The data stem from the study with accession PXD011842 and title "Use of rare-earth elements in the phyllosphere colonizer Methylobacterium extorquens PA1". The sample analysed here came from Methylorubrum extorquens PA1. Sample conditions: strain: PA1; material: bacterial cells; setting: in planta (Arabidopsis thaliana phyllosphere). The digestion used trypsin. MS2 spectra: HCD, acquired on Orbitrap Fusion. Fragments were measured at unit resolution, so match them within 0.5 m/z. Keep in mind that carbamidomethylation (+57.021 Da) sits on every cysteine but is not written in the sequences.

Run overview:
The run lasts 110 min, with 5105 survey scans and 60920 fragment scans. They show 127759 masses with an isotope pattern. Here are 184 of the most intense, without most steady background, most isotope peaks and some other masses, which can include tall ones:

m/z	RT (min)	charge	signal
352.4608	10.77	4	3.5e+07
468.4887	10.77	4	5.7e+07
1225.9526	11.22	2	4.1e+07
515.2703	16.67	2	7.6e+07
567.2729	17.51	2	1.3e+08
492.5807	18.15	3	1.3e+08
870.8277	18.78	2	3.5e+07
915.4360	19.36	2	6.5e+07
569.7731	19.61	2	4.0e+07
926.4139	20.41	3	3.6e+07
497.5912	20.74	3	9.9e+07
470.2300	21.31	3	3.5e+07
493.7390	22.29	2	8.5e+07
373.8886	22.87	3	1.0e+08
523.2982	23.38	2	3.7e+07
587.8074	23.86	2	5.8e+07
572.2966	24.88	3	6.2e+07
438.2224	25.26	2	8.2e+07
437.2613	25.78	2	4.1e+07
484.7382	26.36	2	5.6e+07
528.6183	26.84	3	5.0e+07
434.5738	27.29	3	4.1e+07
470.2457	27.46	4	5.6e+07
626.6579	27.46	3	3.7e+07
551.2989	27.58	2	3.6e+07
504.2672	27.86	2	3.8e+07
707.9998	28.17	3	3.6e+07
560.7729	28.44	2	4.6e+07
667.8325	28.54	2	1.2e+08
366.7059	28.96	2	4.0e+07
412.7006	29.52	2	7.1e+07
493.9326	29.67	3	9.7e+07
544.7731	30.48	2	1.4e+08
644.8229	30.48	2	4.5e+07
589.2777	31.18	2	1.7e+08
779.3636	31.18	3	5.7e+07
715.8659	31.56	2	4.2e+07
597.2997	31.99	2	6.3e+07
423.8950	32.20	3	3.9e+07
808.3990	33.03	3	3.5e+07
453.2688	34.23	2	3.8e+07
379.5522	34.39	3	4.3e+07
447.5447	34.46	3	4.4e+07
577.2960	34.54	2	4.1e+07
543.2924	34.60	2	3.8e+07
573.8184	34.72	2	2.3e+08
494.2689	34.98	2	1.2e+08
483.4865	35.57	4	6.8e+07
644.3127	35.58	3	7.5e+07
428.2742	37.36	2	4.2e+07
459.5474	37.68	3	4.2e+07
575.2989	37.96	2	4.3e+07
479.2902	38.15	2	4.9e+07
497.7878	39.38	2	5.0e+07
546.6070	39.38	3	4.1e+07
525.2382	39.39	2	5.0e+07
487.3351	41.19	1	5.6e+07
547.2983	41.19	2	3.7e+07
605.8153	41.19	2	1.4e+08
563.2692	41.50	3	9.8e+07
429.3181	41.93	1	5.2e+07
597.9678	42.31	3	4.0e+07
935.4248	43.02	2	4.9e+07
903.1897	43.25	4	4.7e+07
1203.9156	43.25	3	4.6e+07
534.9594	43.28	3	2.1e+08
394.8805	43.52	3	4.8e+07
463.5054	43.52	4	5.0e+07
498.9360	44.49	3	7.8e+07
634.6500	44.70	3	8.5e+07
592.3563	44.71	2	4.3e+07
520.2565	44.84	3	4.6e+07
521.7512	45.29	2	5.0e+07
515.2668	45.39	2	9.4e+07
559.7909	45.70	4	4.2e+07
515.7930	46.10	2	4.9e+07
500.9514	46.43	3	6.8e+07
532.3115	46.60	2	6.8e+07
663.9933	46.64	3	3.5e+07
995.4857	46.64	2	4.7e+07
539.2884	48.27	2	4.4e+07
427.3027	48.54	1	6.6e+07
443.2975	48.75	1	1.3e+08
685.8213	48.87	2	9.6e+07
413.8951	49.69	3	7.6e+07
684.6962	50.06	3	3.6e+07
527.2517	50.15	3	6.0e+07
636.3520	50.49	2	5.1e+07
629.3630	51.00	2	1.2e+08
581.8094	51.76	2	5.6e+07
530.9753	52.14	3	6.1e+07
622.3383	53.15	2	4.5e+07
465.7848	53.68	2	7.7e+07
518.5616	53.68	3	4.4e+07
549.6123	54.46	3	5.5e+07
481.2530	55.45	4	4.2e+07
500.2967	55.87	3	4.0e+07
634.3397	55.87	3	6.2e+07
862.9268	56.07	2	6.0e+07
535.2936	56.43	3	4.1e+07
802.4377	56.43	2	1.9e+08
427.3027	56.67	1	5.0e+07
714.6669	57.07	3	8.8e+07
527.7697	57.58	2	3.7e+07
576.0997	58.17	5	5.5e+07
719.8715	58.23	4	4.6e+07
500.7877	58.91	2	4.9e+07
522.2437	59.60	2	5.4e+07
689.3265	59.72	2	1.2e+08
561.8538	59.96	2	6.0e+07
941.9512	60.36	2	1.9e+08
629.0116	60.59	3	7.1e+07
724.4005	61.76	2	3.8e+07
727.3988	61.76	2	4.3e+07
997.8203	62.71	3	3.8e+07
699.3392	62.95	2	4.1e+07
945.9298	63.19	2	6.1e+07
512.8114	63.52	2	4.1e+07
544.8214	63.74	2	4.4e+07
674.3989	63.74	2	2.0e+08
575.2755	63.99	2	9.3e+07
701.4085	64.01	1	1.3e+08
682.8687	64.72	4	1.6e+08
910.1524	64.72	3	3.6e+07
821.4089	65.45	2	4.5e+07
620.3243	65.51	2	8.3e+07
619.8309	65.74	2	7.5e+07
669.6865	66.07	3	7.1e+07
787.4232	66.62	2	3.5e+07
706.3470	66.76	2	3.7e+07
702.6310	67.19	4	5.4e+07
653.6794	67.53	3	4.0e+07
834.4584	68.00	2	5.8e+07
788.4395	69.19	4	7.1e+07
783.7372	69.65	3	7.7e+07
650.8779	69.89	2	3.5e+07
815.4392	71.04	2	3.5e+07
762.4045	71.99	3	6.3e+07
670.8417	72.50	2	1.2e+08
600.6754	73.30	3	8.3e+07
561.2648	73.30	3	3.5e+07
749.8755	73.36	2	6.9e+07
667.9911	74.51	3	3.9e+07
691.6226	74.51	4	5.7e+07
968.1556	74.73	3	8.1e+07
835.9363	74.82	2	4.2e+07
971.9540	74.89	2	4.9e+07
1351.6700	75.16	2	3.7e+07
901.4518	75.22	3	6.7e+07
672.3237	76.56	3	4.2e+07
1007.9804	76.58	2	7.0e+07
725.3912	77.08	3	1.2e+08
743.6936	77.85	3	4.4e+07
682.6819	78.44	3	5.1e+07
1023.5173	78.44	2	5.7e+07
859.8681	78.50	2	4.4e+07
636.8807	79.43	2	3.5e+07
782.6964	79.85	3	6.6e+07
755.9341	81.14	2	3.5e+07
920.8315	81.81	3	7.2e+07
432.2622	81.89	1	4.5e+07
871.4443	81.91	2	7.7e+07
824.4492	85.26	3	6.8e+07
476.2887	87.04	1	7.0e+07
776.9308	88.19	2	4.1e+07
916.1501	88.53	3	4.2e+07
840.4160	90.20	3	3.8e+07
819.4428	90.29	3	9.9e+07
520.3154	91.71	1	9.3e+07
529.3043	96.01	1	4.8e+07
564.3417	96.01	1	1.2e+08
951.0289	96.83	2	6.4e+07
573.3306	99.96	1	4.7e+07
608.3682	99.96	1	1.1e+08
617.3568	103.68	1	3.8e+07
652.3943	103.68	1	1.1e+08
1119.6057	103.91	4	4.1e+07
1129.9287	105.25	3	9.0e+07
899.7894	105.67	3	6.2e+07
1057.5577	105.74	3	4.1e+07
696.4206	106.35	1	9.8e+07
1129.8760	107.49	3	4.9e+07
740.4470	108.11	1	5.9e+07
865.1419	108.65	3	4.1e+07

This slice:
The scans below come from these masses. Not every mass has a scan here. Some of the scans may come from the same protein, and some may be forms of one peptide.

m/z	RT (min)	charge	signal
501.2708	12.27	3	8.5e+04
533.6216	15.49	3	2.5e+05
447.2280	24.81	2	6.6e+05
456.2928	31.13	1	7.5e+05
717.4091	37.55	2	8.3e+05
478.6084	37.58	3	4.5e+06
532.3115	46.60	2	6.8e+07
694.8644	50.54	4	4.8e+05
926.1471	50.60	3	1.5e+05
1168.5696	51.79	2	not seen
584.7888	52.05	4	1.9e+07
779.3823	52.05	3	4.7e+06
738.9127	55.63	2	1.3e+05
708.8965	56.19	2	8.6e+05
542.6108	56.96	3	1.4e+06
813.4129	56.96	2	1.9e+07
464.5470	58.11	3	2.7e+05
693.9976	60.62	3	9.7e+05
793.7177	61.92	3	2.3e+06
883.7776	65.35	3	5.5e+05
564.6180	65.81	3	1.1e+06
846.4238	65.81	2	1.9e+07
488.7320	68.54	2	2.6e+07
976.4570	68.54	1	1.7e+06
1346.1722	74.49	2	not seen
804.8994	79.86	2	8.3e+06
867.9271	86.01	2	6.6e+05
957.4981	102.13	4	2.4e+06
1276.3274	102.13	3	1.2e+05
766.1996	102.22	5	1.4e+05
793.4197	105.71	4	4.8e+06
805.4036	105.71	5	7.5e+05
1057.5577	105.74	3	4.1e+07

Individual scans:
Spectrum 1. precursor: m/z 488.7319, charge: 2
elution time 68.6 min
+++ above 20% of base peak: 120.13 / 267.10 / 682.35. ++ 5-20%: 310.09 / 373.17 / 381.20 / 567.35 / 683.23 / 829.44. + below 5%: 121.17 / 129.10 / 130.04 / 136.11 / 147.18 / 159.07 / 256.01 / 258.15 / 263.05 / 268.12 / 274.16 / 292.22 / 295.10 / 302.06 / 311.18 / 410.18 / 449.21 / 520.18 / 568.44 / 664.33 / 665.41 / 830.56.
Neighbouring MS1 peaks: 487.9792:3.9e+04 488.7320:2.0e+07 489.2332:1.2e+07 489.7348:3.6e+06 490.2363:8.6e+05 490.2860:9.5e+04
Proposed sequence: FFDWAYK (prob. 0.99)
Marked peaks: {"129.10": "y1-18", "136.11": "imm Y", "147.18": "y1", "159.07": "imm W", "267.10": "a2", "292.22": "y2-18", "295.10": "b2", "310.09": "y2", "381.20": "y3", "410.18": "b3", "567.35": "y4", "568.44": "y4 isotope", "664.33": "y5-18", "682.35": "y5", "683.23": "y5 isotope", "829.44": "y6", "830.56": "y6 isotope"}

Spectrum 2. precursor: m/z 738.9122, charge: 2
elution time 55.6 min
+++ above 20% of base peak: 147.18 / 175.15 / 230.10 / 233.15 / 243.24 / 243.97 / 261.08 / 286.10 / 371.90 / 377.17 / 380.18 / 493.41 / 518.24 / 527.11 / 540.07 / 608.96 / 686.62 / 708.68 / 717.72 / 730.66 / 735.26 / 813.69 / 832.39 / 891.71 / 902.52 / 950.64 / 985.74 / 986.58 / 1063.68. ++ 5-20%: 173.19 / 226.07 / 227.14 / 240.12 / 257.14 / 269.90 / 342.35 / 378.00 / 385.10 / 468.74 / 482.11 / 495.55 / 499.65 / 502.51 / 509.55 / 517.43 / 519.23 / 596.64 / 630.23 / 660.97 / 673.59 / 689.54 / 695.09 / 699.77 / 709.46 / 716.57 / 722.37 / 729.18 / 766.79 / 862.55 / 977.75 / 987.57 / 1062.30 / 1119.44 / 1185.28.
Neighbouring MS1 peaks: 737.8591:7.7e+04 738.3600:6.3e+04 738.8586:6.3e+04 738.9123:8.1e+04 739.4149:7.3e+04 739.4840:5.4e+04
Proposed sequence: (+43.01)-QNKLAYTLIQNK (prob. 0.90)
Marked peaks: {"147.18": "y1", "243.24": "y2-18", "261.08": "y2", "286.10": "b2", "502.51": "y4", "527.11": "b4", "596.64": "y10^2", "608.96": "b10^2", "716.57": "y6", "862.55": "b7", "950.64": "y8", "1063.68": "y9"}

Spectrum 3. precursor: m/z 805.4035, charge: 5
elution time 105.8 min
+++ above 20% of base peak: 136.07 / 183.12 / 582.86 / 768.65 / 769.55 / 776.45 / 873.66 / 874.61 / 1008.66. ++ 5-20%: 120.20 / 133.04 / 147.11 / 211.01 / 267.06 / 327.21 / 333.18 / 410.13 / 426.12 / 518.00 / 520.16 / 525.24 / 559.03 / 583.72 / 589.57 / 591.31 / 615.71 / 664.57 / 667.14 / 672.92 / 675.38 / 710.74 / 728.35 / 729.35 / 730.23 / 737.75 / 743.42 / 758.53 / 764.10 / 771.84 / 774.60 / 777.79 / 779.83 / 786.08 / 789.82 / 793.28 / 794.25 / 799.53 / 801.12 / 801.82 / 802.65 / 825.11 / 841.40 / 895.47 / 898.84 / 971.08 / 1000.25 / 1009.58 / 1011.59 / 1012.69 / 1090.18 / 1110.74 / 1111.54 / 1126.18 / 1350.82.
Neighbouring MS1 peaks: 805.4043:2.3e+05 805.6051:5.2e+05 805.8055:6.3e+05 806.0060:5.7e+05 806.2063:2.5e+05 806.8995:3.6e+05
Proposed sequence: FFDWAYKN(+0.98)GDKLATELDYVPLPDNVVGLIHEEWK (prob. 0.75); alternatively something unlisted (prob. 0.25)
Marked peaks: {"136.07": "imm Y", "147.11": "y1", "267.06": "a2", "333.18": "y2", "410.13": "b3", "591.31": "y4", "667.14": "b5", "672.92": "b17^3", "728.35": "y5", "768.65": "y13^2", "779.83": "b13^2", "825.11": "y14^2", "841.40": "y6", "873.66": "y15^2", "1008.66": "b17^2", "1011.59": "y8", "1012.69": "y8 isotope", "1090.18": "b18^2", "1110.74": "y9", "1350.82": "b23^2"}

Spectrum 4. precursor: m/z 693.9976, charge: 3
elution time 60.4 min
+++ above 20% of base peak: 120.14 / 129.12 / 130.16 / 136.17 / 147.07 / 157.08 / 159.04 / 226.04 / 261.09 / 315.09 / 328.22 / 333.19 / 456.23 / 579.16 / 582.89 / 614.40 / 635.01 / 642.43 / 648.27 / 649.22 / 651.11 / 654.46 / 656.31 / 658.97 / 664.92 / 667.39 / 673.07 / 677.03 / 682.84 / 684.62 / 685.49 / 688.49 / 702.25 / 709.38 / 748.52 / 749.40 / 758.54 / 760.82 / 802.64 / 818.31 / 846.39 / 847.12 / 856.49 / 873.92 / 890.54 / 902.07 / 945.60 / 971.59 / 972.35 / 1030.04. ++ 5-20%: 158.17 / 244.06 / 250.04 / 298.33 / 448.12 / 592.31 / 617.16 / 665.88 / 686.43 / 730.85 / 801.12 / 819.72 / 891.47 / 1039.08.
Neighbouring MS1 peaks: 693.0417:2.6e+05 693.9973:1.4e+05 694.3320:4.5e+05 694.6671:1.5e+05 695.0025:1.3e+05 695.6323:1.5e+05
Proposed sequence: YPQPDDKAFQAAAASADWK (prob. 0.99)
Marked peaks: {"120.14": "imm F", "129.12": "y1-18", "136.17": "imm Y", "147.07": "y1", "159.04": "imm W", "261.09": "b2", "315.09": "y2-18", "333.19": "y2", "448.12": "y3", "682.84": "y13^2", "702.25": "b13^2", "748.52": "y7", "846.39": "y16^2", "890.54": "y9"}

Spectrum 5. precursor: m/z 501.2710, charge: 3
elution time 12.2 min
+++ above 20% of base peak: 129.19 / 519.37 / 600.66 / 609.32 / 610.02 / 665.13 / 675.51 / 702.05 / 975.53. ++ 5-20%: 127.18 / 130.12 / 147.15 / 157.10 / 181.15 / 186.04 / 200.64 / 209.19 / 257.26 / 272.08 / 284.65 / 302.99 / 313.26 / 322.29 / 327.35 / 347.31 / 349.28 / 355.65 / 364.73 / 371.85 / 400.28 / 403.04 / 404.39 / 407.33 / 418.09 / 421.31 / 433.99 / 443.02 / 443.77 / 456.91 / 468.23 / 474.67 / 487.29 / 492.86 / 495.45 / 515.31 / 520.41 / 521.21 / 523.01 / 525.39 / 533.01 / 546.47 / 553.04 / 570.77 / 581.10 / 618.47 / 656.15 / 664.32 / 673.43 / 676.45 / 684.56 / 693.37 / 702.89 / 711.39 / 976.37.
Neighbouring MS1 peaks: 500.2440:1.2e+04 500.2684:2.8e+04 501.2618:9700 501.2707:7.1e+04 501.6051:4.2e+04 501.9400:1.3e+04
Proposed sequence: VGQGGKGNEGVTATVK (prob. 0.99)
Marked peaks: {"129.19": "a2 or y1-18", "147.15": "y1", "157.10": "b2", "257.26": "a3", "347.31": "y3", "400.28": "y4-18", "443.02": "b10^2", "495.45": "precursor-18^3", "519.37": "y5", "520.41": "y5 isotope", "581.10": "y12^2", "609.32": "y13^2", "618.47": "y6", "673.43": "y14^2", "675.51": "y7", "676.45": "y7 isotope", "702.05": "y15^2", "975.53": "y10", "976.37": "y10 isotope"}

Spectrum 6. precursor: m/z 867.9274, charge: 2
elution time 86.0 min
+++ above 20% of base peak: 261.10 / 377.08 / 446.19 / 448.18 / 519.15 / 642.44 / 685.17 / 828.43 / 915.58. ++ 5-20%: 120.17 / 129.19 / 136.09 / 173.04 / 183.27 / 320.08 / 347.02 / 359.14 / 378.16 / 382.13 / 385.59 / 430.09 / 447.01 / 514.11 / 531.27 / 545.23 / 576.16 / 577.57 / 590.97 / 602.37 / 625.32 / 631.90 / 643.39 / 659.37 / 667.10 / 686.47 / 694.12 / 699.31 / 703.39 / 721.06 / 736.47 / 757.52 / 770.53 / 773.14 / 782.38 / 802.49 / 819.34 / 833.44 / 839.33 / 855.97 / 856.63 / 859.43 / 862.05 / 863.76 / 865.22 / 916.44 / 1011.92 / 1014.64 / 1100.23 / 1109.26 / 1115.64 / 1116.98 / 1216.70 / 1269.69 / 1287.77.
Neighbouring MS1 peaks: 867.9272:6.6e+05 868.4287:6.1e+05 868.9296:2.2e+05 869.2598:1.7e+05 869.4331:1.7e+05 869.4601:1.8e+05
Proposed sequence: (+43.01)-EFGAATTVSWPVGQGGK (prob. 0.90)
Marked peaks: {"120.17": "imm F", "129.19": "y1-18", "173.04": "b1", "261.10": "y3", "320.08": "b2", "359.14": "b3-18", "377.08": "b3", "378.16": "b3 isotope", "430.09": "b4-18", "446.19": "y5", "447.01": "y5 isotope", "448.18": "b4", "519.15": "b5", "545.23": "y6", "602.37": "b6-18", "625.32": "y7-17", "642.44": "y7", "643.39": "y7 isotope", "703.39": "b7-18", "773.14": "y16-18^2", "802.49": "b8-18", "828.43": "y8", "915.58": "y9", "916.44": "y9 isotope", "1014.64": "y10", "1115.64": "y11", "1216.70": "y12", "1269.69": "y13-18", "1287.77": "y13"}

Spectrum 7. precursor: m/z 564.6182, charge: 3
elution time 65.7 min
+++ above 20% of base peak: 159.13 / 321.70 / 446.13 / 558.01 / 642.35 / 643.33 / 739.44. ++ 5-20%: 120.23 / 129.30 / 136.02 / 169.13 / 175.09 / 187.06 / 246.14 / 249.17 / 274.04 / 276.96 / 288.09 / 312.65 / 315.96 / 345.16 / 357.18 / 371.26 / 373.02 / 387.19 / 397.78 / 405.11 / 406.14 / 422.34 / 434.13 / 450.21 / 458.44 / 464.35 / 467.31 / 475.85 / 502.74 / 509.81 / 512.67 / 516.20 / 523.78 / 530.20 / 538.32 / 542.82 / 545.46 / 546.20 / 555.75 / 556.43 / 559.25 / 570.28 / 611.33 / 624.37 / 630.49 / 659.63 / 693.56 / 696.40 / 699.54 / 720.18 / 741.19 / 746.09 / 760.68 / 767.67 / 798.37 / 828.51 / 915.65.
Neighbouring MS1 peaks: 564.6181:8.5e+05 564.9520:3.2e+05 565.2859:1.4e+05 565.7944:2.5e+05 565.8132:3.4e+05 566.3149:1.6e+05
Relative to scan 6, the neutral mass is about 43.01 Da lighter. Shared peaks include scan 6's y5, y6, y7, y8 and y9. Shifted by that mass: scan 6's b2 to 276.96, b4 to 405.11.
Proposed sequence: EFGAATTVSWPVGQGGK (prob. 0.99)
Marked peaks: {"120.23": "imm F", "159.13": "imm W", "187.06": "y2-17", "249.17": "a2", "276.96": "b2", "321.70": "y7^2", "371.26": "y4-18", "387.19": "b4-18", "405.11": "b4", "446.13": "y5", "458.44": "y9^2", "545.46": "y6", "642.35": "y7", "643.33": "y7 isotope", "699.54": "y15-18^2", "828.51": "y8", "915.65": "y9"}

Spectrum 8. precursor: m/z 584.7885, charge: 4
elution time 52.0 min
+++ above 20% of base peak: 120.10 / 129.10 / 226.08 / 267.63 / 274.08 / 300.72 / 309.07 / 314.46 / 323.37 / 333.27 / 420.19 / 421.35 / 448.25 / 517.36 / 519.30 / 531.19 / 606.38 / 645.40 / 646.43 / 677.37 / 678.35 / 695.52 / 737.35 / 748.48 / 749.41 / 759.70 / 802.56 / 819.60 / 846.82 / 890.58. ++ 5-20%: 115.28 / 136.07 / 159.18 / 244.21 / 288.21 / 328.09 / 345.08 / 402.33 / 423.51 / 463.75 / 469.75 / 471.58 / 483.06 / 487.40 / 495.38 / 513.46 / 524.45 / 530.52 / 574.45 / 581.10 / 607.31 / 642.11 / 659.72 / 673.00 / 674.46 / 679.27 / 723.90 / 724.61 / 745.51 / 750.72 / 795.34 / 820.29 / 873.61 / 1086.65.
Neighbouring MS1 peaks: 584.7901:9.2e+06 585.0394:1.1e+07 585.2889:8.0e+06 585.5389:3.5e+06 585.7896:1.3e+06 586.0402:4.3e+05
Compared with scan 4, this peptide measures about 256.15 Da heavier. Shared peaks include scan 4's y2, y3, y7, y9 and y16^2. Moved by the same mass: that scan's b2 to 517.36 (b5 here).
Proposed sequence: AGKYPQPDDKAFQAAAASADWK (prob. 0.99)
Marked peaks: {"120.10": "imm F", "129.10": "b2", "136.07": "imm Y", "159.18": "imm W", "323.37": "b6^2", "333.27": "y2", "402.33": "b4-18", "420.19": "b4", "448.25": "y3", "517.36": "b5", "519.30": "y4", "574.45": "y11-18^2", "606.38": "y5", "607.31": "y5 isotope", "645.40": "b6", "646.43": "b6 isotope", "677.37": "y6", "678.35": "y6 isotope", "723.90": "b13^2", "748.48": "y7", "749.41": "y7 isotope", "759.70": "b14^2", "819.60": "y8", "846.82": "y16^2", "890.58": "y9", "1086.65": "b21-18^2"}

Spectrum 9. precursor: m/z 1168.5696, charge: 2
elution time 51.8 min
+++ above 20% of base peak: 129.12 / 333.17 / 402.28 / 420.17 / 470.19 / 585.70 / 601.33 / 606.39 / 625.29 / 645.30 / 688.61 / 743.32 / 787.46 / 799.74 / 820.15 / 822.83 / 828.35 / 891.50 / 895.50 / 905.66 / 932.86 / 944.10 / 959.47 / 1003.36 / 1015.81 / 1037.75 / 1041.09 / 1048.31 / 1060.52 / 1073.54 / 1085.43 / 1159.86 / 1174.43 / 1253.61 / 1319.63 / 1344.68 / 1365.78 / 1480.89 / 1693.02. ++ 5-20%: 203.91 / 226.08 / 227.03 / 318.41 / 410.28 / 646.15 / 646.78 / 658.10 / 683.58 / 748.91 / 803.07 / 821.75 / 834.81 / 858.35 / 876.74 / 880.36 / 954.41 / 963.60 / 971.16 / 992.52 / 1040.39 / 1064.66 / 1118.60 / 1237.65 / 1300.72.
Same neutral mass as scan 8, in a different charge state and at about the same time. The peaks in common include scan 8's b4, b6, y2 and y5.
Proposed sequence: AGKYPQPDDKAFQAAAASADWK (prob. 0.90)
Marked peaks: {"129.12": "b2 or y1-18", "333.17": "y2", "402.28": "b4-18", "420.17": "b4", "606.39": "y5", "645.30": "b6", "954.41": "b9-18", "1040.39": "y19^2", "1159.86": "precursor-18^2", "1300.72": "b12-18"}

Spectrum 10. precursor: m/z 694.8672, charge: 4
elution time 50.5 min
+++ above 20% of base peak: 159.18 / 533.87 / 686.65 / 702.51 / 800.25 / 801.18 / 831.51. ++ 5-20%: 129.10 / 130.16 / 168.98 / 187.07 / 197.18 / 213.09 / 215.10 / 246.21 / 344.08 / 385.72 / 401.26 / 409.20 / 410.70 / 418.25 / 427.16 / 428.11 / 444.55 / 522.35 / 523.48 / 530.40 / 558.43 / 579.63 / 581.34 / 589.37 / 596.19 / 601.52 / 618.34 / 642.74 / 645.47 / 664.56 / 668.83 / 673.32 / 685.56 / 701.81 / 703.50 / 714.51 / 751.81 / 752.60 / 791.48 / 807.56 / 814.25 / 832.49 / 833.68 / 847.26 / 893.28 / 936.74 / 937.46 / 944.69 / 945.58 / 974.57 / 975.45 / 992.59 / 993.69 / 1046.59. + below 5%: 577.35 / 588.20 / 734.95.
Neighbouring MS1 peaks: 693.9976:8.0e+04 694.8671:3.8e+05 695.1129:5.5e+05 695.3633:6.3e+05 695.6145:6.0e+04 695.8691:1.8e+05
Against scan 5, the neutral mass is about 1274.65 Da heavier. Shared peaks include that scan's y6, y14^2 and y15^2.
Proposed sequence: KEFGAATTVSWPVGQGGKGNEGVTATVK (prob. 0.90)
Marked peaks: {"129.10": "y1-18", "159.18": "imm W", "246.21": "y2", "401.26": "y4-17", "418.25": "y4", "533.87": "y17^3", "618.34": "y6", "673.32": "y14^2", "701.81": "y15^2", "751.81": "y16^2", "800.25": "y17^2", "893.28": "y18^2", "936.74": "y19^2", "974.57": "b10-18", "992.59": "b10", "993.69": "b10 isotope"}

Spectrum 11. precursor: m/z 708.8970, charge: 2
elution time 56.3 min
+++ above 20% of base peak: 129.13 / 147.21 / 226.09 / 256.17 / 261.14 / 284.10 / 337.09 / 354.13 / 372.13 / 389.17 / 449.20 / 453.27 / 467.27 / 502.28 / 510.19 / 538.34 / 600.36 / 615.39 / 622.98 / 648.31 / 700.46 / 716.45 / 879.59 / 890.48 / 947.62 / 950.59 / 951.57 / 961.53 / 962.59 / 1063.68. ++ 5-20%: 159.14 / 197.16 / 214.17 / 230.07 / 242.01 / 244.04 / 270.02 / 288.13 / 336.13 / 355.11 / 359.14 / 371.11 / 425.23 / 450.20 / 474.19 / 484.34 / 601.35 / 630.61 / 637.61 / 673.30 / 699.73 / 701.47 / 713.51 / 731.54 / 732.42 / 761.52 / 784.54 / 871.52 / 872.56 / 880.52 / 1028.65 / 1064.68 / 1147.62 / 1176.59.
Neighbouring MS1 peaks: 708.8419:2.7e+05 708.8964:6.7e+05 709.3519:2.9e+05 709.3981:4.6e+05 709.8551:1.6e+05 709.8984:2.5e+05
Compared with scan 2, this peptide measures about 60.03 Da lighter. Recurring here: scan 2's y1, y2, y4, y6, y8 and y9. Moved by the same mass: that scan's b2 to 226.09, b4 to 467.27.
Proposed sequence: (-17.03)-QNKLAYTLIQNK (prob. 0.99)
Marked peaks: {"129.13": "y1-18", "147.21": "y1", "226.09": "b2", "261.14": "y2", "336.13": "b3-18", "337.09": "b3-17", "354.13": "b3", "389.17": "y3", "449.20": "b4-18", "467.27": "b4", "484.34": "y4-18", "502.28": "y4", "538.34": "b5", "615.39": "y5", "716.45": "y6", "879.59": "y7", "880.52": "y7 isotope", "950.59": "y8", "951.57": "y8 isotope", "1028.65": "b9", "1063.68": "y9", "1064.68": "y9 isotope"}

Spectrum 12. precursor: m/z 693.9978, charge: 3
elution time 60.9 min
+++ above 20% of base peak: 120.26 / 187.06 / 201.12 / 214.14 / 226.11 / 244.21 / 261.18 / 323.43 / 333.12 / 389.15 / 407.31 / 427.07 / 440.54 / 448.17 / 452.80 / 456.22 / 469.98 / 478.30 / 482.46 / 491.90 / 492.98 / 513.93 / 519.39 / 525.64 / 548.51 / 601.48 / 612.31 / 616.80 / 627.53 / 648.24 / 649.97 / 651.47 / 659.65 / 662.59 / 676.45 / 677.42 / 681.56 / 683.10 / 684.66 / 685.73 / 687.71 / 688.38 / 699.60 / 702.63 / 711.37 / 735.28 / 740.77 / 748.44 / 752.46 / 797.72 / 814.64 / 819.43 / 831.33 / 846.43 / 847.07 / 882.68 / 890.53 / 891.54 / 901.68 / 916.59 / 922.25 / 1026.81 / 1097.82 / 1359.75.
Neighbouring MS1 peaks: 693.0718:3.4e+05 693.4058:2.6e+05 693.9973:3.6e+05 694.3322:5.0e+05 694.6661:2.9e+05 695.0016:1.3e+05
The same precursor as scan 4 and at about the same time. The peaks in common include scan 4's b2, b13^2, y2, y3, y7, y9, y13^2 and y16^2.
Proposed sequence: YPQPDDKAFQAAAASADWK (prob. 0.99)
Marked peaks: {"120.26": "imm F", "261.18": "b2", "333.12": "y2", "448.17": "y3", "519.39": "y4", "677.42": "y6", "683.10": "y13^2", "702.63": "b13^2", "740.77": "y14^2", "748.44": "y7", "819.43": "y8", "846.43": "y16^2", "890.53": "y9", "891.54": "y9 isotope"}

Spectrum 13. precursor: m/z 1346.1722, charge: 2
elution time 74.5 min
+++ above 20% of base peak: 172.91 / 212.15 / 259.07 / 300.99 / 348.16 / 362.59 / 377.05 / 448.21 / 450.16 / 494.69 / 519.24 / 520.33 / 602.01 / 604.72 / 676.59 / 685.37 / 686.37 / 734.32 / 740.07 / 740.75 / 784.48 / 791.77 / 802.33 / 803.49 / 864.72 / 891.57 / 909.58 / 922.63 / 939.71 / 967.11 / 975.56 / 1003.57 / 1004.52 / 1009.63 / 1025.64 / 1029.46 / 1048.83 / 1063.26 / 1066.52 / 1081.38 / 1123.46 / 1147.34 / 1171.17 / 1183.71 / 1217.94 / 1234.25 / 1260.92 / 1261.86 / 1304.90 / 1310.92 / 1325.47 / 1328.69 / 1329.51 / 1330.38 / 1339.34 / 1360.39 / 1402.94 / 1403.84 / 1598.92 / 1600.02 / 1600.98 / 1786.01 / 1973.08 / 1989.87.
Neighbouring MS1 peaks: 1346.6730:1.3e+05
Proposed sequence: (+43.01)-EFGAATTVSWPVGQGGKGNEGVTATVK (prob. 0.40); alternatively something unlisted (prob. 0.60)
Marked peaks: {"172.91": "b1", "377.05": "b3", "448.21": "b4", "519.24": "b5 or y5", "602.01": "b6-18", "802.33": "b8-18", "975.56": "y10", "1217.94": "y13", "1328.69": "b13-18 or y14-17", "1402.94": "y15", "1598.92": "y17"}

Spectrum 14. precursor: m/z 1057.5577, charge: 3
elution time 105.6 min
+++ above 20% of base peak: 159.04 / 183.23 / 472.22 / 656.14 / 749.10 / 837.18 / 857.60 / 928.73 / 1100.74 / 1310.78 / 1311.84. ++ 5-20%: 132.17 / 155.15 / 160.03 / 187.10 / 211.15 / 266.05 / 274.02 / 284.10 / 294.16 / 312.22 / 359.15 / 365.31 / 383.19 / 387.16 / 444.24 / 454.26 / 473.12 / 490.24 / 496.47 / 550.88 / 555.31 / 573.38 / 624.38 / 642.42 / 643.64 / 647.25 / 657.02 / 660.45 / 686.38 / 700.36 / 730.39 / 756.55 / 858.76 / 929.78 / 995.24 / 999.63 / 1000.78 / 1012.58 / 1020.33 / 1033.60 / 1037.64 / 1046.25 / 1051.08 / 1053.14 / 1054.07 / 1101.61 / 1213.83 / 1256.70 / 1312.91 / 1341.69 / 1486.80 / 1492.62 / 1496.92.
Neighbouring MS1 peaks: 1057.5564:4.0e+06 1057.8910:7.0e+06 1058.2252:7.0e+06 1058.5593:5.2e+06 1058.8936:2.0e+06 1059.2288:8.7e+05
Proposed sequence: STPGFGITLTNQAGEEAWPITAATFILVHK (prob. 0.90)
Marked peaks: {"159.04": "imm W", "284.10": "y2", "365.31": "y3-18", "383.19": "y3", "472.22": "b5-18", "473.12": "b5-18 isotope", "490.24": "b5", "496.47": "y4", "550.88": "y10^2", "642.42": "b7-18", "656.14": "y12^2", "660.45": "b7", "749.10": "y13^2", "756.55": "y6", "857.60": "y7", "858.76": "y7 isotope", "928.73": "y8", "929.78": "y8 isotope", "995.24": "y28^3", "999.63": "y9", "1000.78": "y9 isotope", "1100.74": "y10", "1101.61": "y10 isotope", "1213.83": "y11", "1310.78": "y12", "1311.84": "y12 isotope", "1341.69": "y25^2", "1496.92": "y13"}

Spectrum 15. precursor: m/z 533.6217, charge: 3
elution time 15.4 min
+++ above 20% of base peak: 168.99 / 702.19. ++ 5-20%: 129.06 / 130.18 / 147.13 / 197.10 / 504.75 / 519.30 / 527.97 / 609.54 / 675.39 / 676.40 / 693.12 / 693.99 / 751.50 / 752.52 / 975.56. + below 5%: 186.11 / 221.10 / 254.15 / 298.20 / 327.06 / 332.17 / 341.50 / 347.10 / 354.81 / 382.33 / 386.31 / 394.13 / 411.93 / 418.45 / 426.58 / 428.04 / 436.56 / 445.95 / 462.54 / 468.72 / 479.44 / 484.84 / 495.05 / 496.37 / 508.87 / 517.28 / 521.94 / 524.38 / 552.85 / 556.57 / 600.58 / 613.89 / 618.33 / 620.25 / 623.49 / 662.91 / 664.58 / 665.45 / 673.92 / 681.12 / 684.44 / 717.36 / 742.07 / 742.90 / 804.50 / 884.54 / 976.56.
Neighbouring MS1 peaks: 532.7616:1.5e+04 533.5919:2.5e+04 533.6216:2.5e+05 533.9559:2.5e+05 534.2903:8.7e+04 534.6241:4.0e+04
Relative to scan 5, this peptide measures about 97.05 Da heavier. Recurring here: that scan's y1, y5, y6, y7, y10, y13^2 and y15^2. Moved by the same mass: that scan's b2 to 254.15 (b3 here).
Proposed sequence: PVGQGGKGNEGVTATVK (prob. 0.99)
Marked peaks: {"129.06": "y1-18", "147.13": "y1", "168.99": "a2", "197.10": "b2", "254.15": "b3", "382.33": "b4", "496.37": "b6", "519.30": "y5", "527.97": "precursor-18^3", "609.54": "y13^2", "618.33": "y6", "675.39": "y7", "702.19": "y15^2", "751.50": "y16^2", "804.50": "y8", "975.56": "y10", "976.56": "y10 isotope"}

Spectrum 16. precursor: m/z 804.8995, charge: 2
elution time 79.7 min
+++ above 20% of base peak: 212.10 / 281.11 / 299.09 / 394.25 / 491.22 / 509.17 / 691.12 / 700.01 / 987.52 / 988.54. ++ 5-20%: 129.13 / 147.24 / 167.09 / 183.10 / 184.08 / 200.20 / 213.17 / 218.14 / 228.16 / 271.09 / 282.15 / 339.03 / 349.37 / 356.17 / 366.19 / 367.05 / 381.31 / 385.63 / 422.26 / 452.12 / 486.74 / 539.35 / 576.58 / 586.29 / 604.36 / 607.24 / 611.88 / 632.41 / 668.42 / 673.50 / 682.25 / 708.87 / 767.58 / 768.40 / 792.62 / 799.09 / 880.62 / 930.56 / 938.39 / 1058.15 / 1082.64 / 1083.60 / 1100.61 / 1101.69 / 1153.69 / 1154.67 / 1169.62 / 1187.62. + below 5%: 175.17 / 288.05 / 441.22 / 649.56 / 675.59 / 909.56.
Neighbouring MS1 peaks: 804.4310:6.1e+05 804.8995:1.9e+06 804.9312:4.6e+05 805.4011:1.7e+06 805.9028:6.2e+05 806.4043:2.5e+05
Proposed sequence: (-17.03)-QVPNSIGYVESAYAK (prob. 0.99)
Marked peaks: {"129.13": "y1-18", "147.24": "y1", "183.10": "a2", "200.20": "y2-18", "218.14": "y2", "381.31": "y3", "394.25": "a4", "422.26": "b4", "491.22": "b5-18", "509.17": "b5", "539.35": "y5", "604.36": "b6-18", "668.42": "y6", "691.12": "y13-18^2", "700.01": "y13^2", "767.58": "y7", "768.40": "y7 isotope", "930.56": "y8", "987.52": "y9", "988.54": "y9 isotope", "1082.64": "y10-18", "1100.61": "y10", "1101.69": "y10 isotope", "1169.62": "y11-18", "1187.62": "y11"}

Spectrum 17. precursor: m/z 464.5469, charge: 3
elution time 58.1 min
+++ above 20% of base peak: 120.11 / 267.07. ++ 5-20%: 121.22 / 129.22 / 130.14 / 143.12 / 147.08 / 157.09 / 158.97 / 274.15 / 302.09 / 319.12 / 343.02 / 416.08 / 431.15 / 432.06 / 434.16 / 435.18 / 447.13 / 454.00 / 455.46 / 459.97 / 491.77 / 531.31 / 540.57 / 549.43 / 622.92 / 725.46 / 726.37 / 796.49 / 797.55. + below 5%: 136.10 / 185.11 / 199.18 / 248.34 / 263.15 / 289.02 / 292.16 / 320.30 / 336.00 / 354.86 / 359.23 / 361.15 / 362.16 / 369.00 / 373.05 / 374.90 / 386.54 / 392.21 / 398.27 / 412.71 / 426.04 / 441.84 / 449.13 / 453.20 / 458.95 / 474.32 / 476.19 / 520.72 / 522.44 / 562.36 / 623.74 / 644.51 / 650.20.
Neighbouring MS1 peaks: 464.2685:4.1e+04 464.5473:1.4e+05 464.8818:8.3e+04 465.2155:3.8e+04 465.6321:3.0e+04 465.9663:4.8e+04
Compared with scan 1, the neutral mass is about 415.17 Da heavier. The peaks in common include that scan's y1. Shifted by that mass: that scan's y2 to 725.46 (y6 here), y3 to 796.49 (y7 here).
Proposed sequence: FFDWAYKN(+0.98)GDK (prob. 0.95)
Marked peaks: {"120.11": "imm F", "136.10": "imm Y", "147.08": "y1", "158.97": "imm W", "267.07": "a2", "302.09": "y3-17", "319.12": "y3", "434.16": "y4", "491.77": "y8^2", "549.43": "y9^2", "562.36": "y5", "622.92": "y10^2", "725.46": "y6", "726.37": "y6 isotope", "796.49": "y7", "797.55": "y7 isotope"}

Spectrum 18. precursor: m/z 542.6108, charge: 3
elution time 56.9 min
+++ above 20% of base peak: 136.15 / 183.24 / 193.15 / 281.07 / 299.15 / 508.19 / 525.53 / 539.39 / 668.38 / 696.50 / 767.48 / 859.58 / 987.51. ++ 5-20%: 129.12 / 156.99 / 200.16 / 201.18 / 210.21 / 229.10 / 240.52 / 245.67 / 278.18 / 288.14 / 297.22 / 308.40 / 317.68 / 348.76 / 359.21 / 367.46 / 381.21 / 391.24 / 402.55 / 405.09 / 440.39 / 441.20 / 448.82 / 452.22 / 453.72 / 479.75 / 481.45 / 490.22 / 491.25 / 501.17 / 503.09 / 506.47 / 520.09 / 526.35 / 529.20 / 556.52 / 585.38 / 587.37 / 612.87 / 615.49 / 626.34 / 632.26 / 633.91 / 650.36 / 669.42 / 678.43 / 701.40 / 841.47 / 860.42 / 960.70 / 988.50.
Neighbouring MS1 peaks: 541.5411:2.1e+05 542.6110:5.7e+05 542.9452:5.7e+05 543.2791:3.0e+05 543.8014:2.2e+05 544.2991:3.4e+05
Relative to scan 16, the neutral mass is about 17.03 Da heavier. The peaks in common include that scan's y3, y5, y6, y7 and y9.
Proposed sequence: QVPNSIGYVESAYAK (prob. 0.99)
Marked peaks: {"129.12": "y1-18", "136.15": "imm Y", "200.16": "a2 or y2-18", "210.21": "b2-18", "297.22": "a3", "348.76": "b7^2", "381.21": "y3", "452.22": "y4", "479.75": "b9^2", "539.39": "y5", "650.36": "y6-18", "668.38": "y6", "669.42": "y6 isotope", "696.50": "b7", "767.48": "y7", "859.58": "b8", "860.42": "b8 isotope", "987.51": "y9", "988.50": "y9 isotope"}

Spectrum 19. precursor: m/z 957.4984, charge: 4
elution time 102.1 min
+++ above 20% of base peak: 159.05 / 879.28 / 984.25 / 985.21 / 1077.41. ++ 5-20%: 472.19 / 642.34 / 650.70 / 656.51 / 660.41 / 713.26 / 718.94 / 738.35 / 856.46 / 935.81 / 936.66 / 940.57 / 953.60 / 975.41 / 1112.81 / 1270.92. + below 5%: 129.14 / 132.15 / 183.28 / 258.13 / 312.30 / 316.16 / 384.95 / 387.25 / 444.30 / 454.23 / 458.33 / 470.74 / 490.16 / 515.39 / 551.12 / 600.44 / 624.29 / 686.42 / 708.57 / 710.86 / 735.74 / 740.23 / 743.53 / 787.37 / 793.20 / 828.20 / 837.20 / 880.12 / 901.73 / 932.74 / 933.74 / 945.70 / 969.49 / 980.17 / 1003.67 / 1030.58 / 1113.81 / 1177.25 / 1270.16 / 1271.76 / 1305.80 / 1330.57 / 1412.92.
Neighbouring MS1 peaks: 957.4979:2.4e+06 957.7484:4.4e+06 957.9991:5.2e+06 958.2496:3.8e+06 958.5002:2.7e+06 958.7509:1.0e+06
Compared with scan 14, this peptide measures about 656.31 Da heavier. The peaks in common include scan 14's b5 and b7. Shifted by that mass, divided by the ion's charge: that scan's y2 to 940.57 (y9 here), y6 to 1412.92 (y13 here), y10^2 to 879.28 (y17^2 here), y12^2 to 984.25 (y19^2 here), y13^2 to 1077.41 (y20^2 here).
Proposed sequence: STPGFGITLTNQAGEEAWPITAATFILVHKEAADAAK (prob. 0.90)
Marked peaks: {"129.14": "y1-18", "159.05": "imm W", "258.13": "a3", "387.25": "y4-17", "458.33": "y5-17", "472.19": "b5-18", "490.16": "b5", "642.34": "b7-18", "656.51": "y19^3", "660.41": "b7", "856.46": "b9-18", "879.28": "y17^2", "935.81": "y18^2", "940.57": "y9", "984.25": "y19^2", "1077.41": "y20^2", "1112.81": "y21^2", "1177.25": "y22^2", "1270.16": "y24^2", "1305.80": "y25^2", "1412.92": "y13"}

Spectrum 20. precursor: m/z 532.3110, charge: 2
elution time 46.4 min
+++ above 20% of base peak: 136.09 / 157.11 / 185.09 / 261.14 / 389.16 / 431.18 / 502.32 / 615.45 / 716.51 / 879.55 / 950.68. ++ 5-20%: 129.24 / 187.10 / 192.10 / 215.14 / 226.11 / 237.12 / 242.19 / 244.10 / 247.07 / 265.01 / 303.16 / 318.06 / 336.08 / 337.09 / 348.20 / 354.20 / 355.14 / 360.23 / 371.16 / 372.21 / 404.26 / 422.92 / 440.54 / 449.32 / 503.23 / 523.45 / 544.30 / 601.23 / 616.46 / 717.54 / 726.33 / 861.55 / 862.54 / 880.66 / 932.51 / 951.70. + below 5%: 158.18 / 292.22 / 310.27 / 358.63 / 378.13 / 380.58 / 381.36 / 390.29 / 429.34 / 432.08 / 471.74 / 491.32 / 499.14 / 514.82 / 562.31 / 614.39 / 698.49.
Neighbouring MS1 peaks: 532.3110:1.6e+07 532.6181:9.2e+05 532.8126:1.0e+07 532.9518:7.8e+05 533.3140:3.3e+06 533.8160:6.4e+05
Relative to scan 11, the neutral mass is about 353.17 Da lighter. Recurring here: scan 11's y2, y3, y4, y5, y6, y7 and y8. Shifted by that mass: scan 11's b5 to 185.09 (b2 here).
Proposed sequence: LAYTLIQNK (prob. 0.99)
Marked peaks: {"129.24": "y1-18", "136.09": "imm Y", "157.11": "a2", "185.09": "b2", "244.10": "y2-17", "261.14": "y2", "348.20": "b3", "372.21": "y3-17", "389.16": "y3", "390.29": "y3 isotope", "440.54": "y7^2", "449.32": "b4", "502.32": "y4", "503.23": "y4 isotope", "523.45": "precursor-18^2", "544.30": "b5-18", "562.31": "b5", "615.45": "y5", "616.46": "y5 isotope", "698.49": "y6-18", "716.51": "y6", "717.54": "y6 isotope", "861.55": "y7-18", "879.55": "y7", "880.66": "y7 isotope", "932.51": "y8-18", "950.68": "y8", "951.70": "y8 isotope"}

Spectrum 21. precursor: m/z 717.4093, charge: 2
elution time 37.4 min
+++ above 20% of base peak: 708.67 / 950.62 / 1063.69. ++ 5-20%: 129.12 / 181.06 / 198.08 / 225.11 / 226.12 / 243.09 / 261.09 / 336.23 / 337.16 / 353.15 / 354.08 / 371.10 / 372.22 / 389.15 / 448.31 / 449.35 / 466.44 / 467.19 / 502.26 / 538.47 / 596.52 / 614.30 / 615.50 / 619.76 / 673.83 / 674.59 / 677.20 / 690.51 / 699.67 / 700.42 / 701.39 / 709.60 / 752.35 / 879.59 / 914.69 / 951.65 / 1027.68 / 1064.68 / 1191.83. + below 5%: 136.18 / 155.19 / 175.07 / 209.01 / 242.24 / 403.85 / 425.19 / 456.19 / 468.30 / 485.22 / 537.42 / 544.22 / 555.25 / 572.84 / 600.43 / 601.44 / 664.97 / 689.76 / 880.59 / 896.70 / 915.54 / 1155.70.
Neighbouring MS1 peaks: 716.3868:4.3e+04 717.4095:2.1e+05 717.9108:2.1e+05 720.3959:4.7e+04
Against scan 11, this peptide measures about 17.02 Da heavier. Recurring here: scan 11's y2, y3, y4, y7, y8 and y9. Shifted by that mass: that scan's b3 to 371.10, b5 to 555.25.
Proposed sequence: QNKLAYTLIQNK (prob. 0.99)
Marked peaks: {"129.12": "y1-18", "136.18": "imm Y", "225.11": "b2-18", "226.12": "b2-17", "261.09": "y2", "353.15": "b3-18", "371.10": "b3", "372.22": "y3-17", "389.15": "y3", "456.19": "a4", "467.19": "b4-17", "468.30": "b4-17 isotope", "485.22": "y4-17", "502.26": "y4", "537.42": "b5-18", "538.47": "b5-17", "555.25": "b5", "596.52": "y10^2", "700.42": "b6-18", "708.67": "precursor-18^2", "879.59": "y7", "880.59": "y7 isotope", "950.62": "y8", "951.65": "y8 isotope", "1027.68": "b9-18", "1063.69": "y9", "1064.68": "y9 isotope", "1155.70": "b10-18", "1191.83": "y10"}

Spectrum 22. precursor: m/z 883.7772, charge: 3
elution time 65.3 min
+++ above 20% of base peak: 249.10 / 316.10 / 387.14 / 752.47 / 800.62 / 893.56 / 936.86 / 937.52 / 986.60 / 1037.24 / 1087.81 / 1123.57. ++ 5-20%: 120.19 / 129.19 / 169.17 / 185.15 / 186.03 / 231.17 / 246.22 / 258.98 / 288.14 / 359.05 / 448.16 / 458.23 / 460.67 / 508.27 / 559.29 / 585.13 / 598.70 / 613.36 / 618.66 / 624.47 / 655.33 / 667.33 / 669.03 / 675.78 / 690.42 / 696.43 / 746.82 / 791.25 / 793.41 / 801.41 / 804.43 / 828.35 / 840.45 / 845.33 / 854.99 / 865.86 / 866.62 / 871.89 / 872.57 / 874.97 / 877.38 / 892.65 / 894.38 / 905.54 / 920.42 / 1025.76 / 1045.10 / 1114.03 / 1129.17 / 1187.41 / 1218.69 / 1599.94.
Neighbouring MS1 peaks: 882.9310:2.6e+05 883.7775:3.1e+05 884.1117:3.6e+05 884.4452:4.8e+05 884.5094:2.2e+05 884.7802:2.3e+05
Relative to scan 10, the neutral mass is about 127.13 Da lighter. Recurring here: scan 10's y2, y17^2, y18^2 and y19^2.
Proposed sequence: EFGAATTVSWPVGQGGKGN(+0.98)EGVTATVK (prob. 0.90)
Marked peaks: {"120.19": "imm F", "129.19": "y1-18", "246.22": "y2", "249.10": "a2", "258.98": "b2-18", "316.10": "b3-18", "387.14": "b4-18", "448.16": "a5", "458.23": "b5-18", "559.29": "b6-18", "800.62": "y17^2", "804.43": "y8", "865.86": "b18^2", "893.56": "y18^2", "936.86": "y19^2", "986.60": "y20^2", "1037.24": "y21^2", "1087.81": "y22^2", "1123.57": "y23^2", "1187.41": "y25^2", "1218.69": "y13", "1599.94": "y17"}

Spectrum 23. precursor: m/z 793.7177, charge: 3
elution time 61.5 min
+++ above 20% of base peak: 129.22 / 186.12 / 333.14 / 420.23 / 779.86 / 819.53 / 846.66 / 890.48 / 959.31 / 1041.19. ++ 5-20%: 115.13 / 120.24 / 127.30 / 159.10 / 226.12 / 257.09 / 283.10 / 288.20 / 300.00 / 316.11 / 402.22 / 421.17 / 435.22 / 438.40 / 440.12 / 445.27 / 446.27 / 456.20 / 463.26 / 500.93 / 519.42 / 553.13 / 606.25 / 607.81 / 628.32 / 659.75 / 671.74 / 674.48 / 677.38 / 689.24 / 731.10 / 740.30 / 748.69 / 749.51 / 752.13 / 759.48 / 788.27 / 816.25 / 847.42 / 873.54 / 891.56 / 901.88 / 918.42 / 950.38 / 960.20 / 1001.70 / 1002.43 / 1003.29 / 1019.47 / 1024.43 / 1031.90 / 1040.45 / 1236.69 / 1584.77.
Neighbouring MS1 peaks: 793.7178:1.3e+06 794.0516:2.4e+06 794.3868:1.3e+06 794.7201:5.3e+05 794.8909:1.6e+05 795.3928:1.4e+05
Against scan 8, the neutral mass is about 43.01 Da heavier. The peaks in common include that scan's y2, y4, y5, y6, y8, y9 and y16^2. Moved by the same mass: that scan's b4 to 463.26.
Proposed sequence: (+43.01)-AGKYPQPDDKAFQAAAASADWK (prob. 0.85); alternatively something unlisted (prob. 0.15)
Marked peaks: {"115.13": "b1", "120.24": "imm F", "129.22": "y1-18", "159.10": "imm W", "283.10": "b3-17", "300.00": "b3", "316.11": "y2-17", "333.14": "y2", "435.22": "a4", "445.27": "b4-18", "463.26": "b4", "519.42": "y4", "606.25": "y5", "607.81": "b11^2", "677.38": "y6", "740.30": "y14^2", "816.25": "b15^2", "819.53": "y8", "846.66": "y16^2", "873.54": "y9-17", "890.48": "y9", "959.31": "y18^2", "1024.43": "b20^2", "1040.45": "y19^2", "1236.69": "y12"}

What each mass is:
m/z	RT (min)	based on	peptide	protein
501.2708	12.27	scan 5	VGQGGKGNEGVTATVK	Phosphate-binding protein PstS (B7KV03)
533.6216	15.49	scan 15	PVGQGGKGNEGVTATVK	Phosphate-binding protein PstS (B7KV03)
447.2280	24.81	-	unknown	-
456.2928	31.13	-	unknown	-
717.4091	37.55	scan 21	QNKLAYTLIQNK	Phosphate-binding protein PstS (B7KV03)
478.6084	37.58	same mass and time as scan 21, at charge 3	QNKLAYTLIQNK	Phosphate-binding protein PstS (B7KV03)
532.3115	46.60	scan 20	LAYTLIQNK	Phosphate-binding protein PstS (B7KV03)
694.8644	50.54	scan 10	KEFGAATTVSWPVGQGGKGNEGVTATVK	Phosphate-binding protein PstS (B7KV03)
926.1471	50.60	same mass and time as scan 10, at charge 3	KEFGAATTVSWPVGQGGKGNEGVTATVK	Phosphate-binding protein PstS (B7KV03)
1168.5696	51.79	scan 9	AGKYPQPDDKAFQAAAASADWK	Phosphate-binding protein PstS (B7KV03)
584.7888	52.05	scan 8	AGKYPQPDDKAFQAAAASADWK	Phosphate-binding protein PstS (B7KV03)
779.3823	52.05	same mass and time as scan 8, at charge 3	AGKYPQPDDKAFQAAAASADWK	Phosphate-binding protein PstS (B7KV03)
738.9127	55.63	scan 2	(+43.01)-QNKLAYTLIQNK	Phosphate-binding protein PstS (B7KV03)
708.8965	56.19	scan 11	(-17.03)-QNKLAYTLIQNK	Phosphate-binding protein PstS (B7KV03)
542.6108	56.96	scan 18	QVPNSIGYVESAYAK	Phosphate-binding protein PstS (B7KV03)
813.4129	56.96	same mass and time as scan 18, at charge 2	QVPNSIGYVESAYAK	Phosphate-binding protein PstS (B7KV03)
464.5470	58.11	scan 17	FFDWAYKN(+0.98)GDK	Phosphate-binding protein PstS (B7KV03)
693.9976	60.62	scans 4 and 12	YPQPDDKAFQAAAASADWK	Phosphate-binding protein PstS (B7KV03)
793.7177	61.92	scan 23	(+43.01)-AGKYPQPDDKAFQAAAASADWK	Phosphate-binding protein PstS (B7KV03)
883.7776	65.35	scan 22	EFGAATTVSWPVGQGGKGN(+0.98)EGVTATVK	Phosphate-binding protein PstS (B7KV03)
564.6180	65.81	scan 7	EFGAATTVSWPVGQGGK	Phosphate-binding protein PstS (B7KV03)
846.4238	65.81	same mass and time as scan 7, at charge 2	EFGAATTVSWPVGQGGK	Phosphate-binding protein PstS (B7KV03)
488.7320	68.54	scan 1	FFDWAYK	Phosphate-binding protein PstS (B7KV03)
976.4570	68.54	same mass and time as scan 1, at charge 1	FFDWAYK	Phosphate-binding protein PstS (B7KV03)
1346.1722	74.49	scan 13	(+43.01)-EFGAATTVSWPVGQGGKGNEGVTATVK (only a guess)	Phosphate-binding protein PstS (B7KV03), if the peptide is right
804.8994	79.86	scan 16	(-17.03)-QVPNSIGYVESAYAK	Phosphate-binding protein PstS (B7KV03)
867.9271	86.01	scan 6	(+43.01)-EFGAATTVSWPVGQGGK	Phosphate-binding protein PstS (B7KV03)
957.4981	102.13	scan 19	STPGFGITLTNQAGEEAWPITAATFILVHKEAADAAK	Phosphate-binding protein PstS (B7KV03)
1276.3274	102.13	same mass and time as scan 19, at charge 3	STPGFGITLTNQAGEEAWPITAATFILVHKEAADAAK	Phosphate-binding protein PstS (B7KV03)
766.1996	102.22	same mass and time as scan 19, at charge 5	STPGFGITLTNQAGEEAWPITAATFILVHKEAADAAK	Phosphate-binding protein PstS (B7KV03)
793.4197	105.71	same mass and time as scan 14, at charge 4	STPGFGITLTNQAGEEAWPITAATFILVHK	Phosphate-binding protein PstS (B7KV03)
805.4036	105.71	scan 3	FFDWAYKN(+0.98)GDKLATELDYVPLPDNVVGLIHEEWK (uncertain)	Phosphate-binding protein PstS (B7KV03), if the peptide is right
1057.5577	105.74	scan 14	STPGFGITLTNQAGEEAWPITAATFILVHK	Phosphate-binding protein PstS (B7KV03)

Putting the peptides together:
- Scans 1, 2, 4, 5, 6, 7, 8, 9, 10, 11, 12, 14, 15, 16, 17, 18, 19, 20, 21, 22 and 23: 14 peptides of Phosphate-binding protein PstS (Mchl_5180, B7KV03, Methylorubrum extorquens). These scans cover residues 180-293 and 300-310 of its 346 residues. Scans 3 and 13 may belong here too.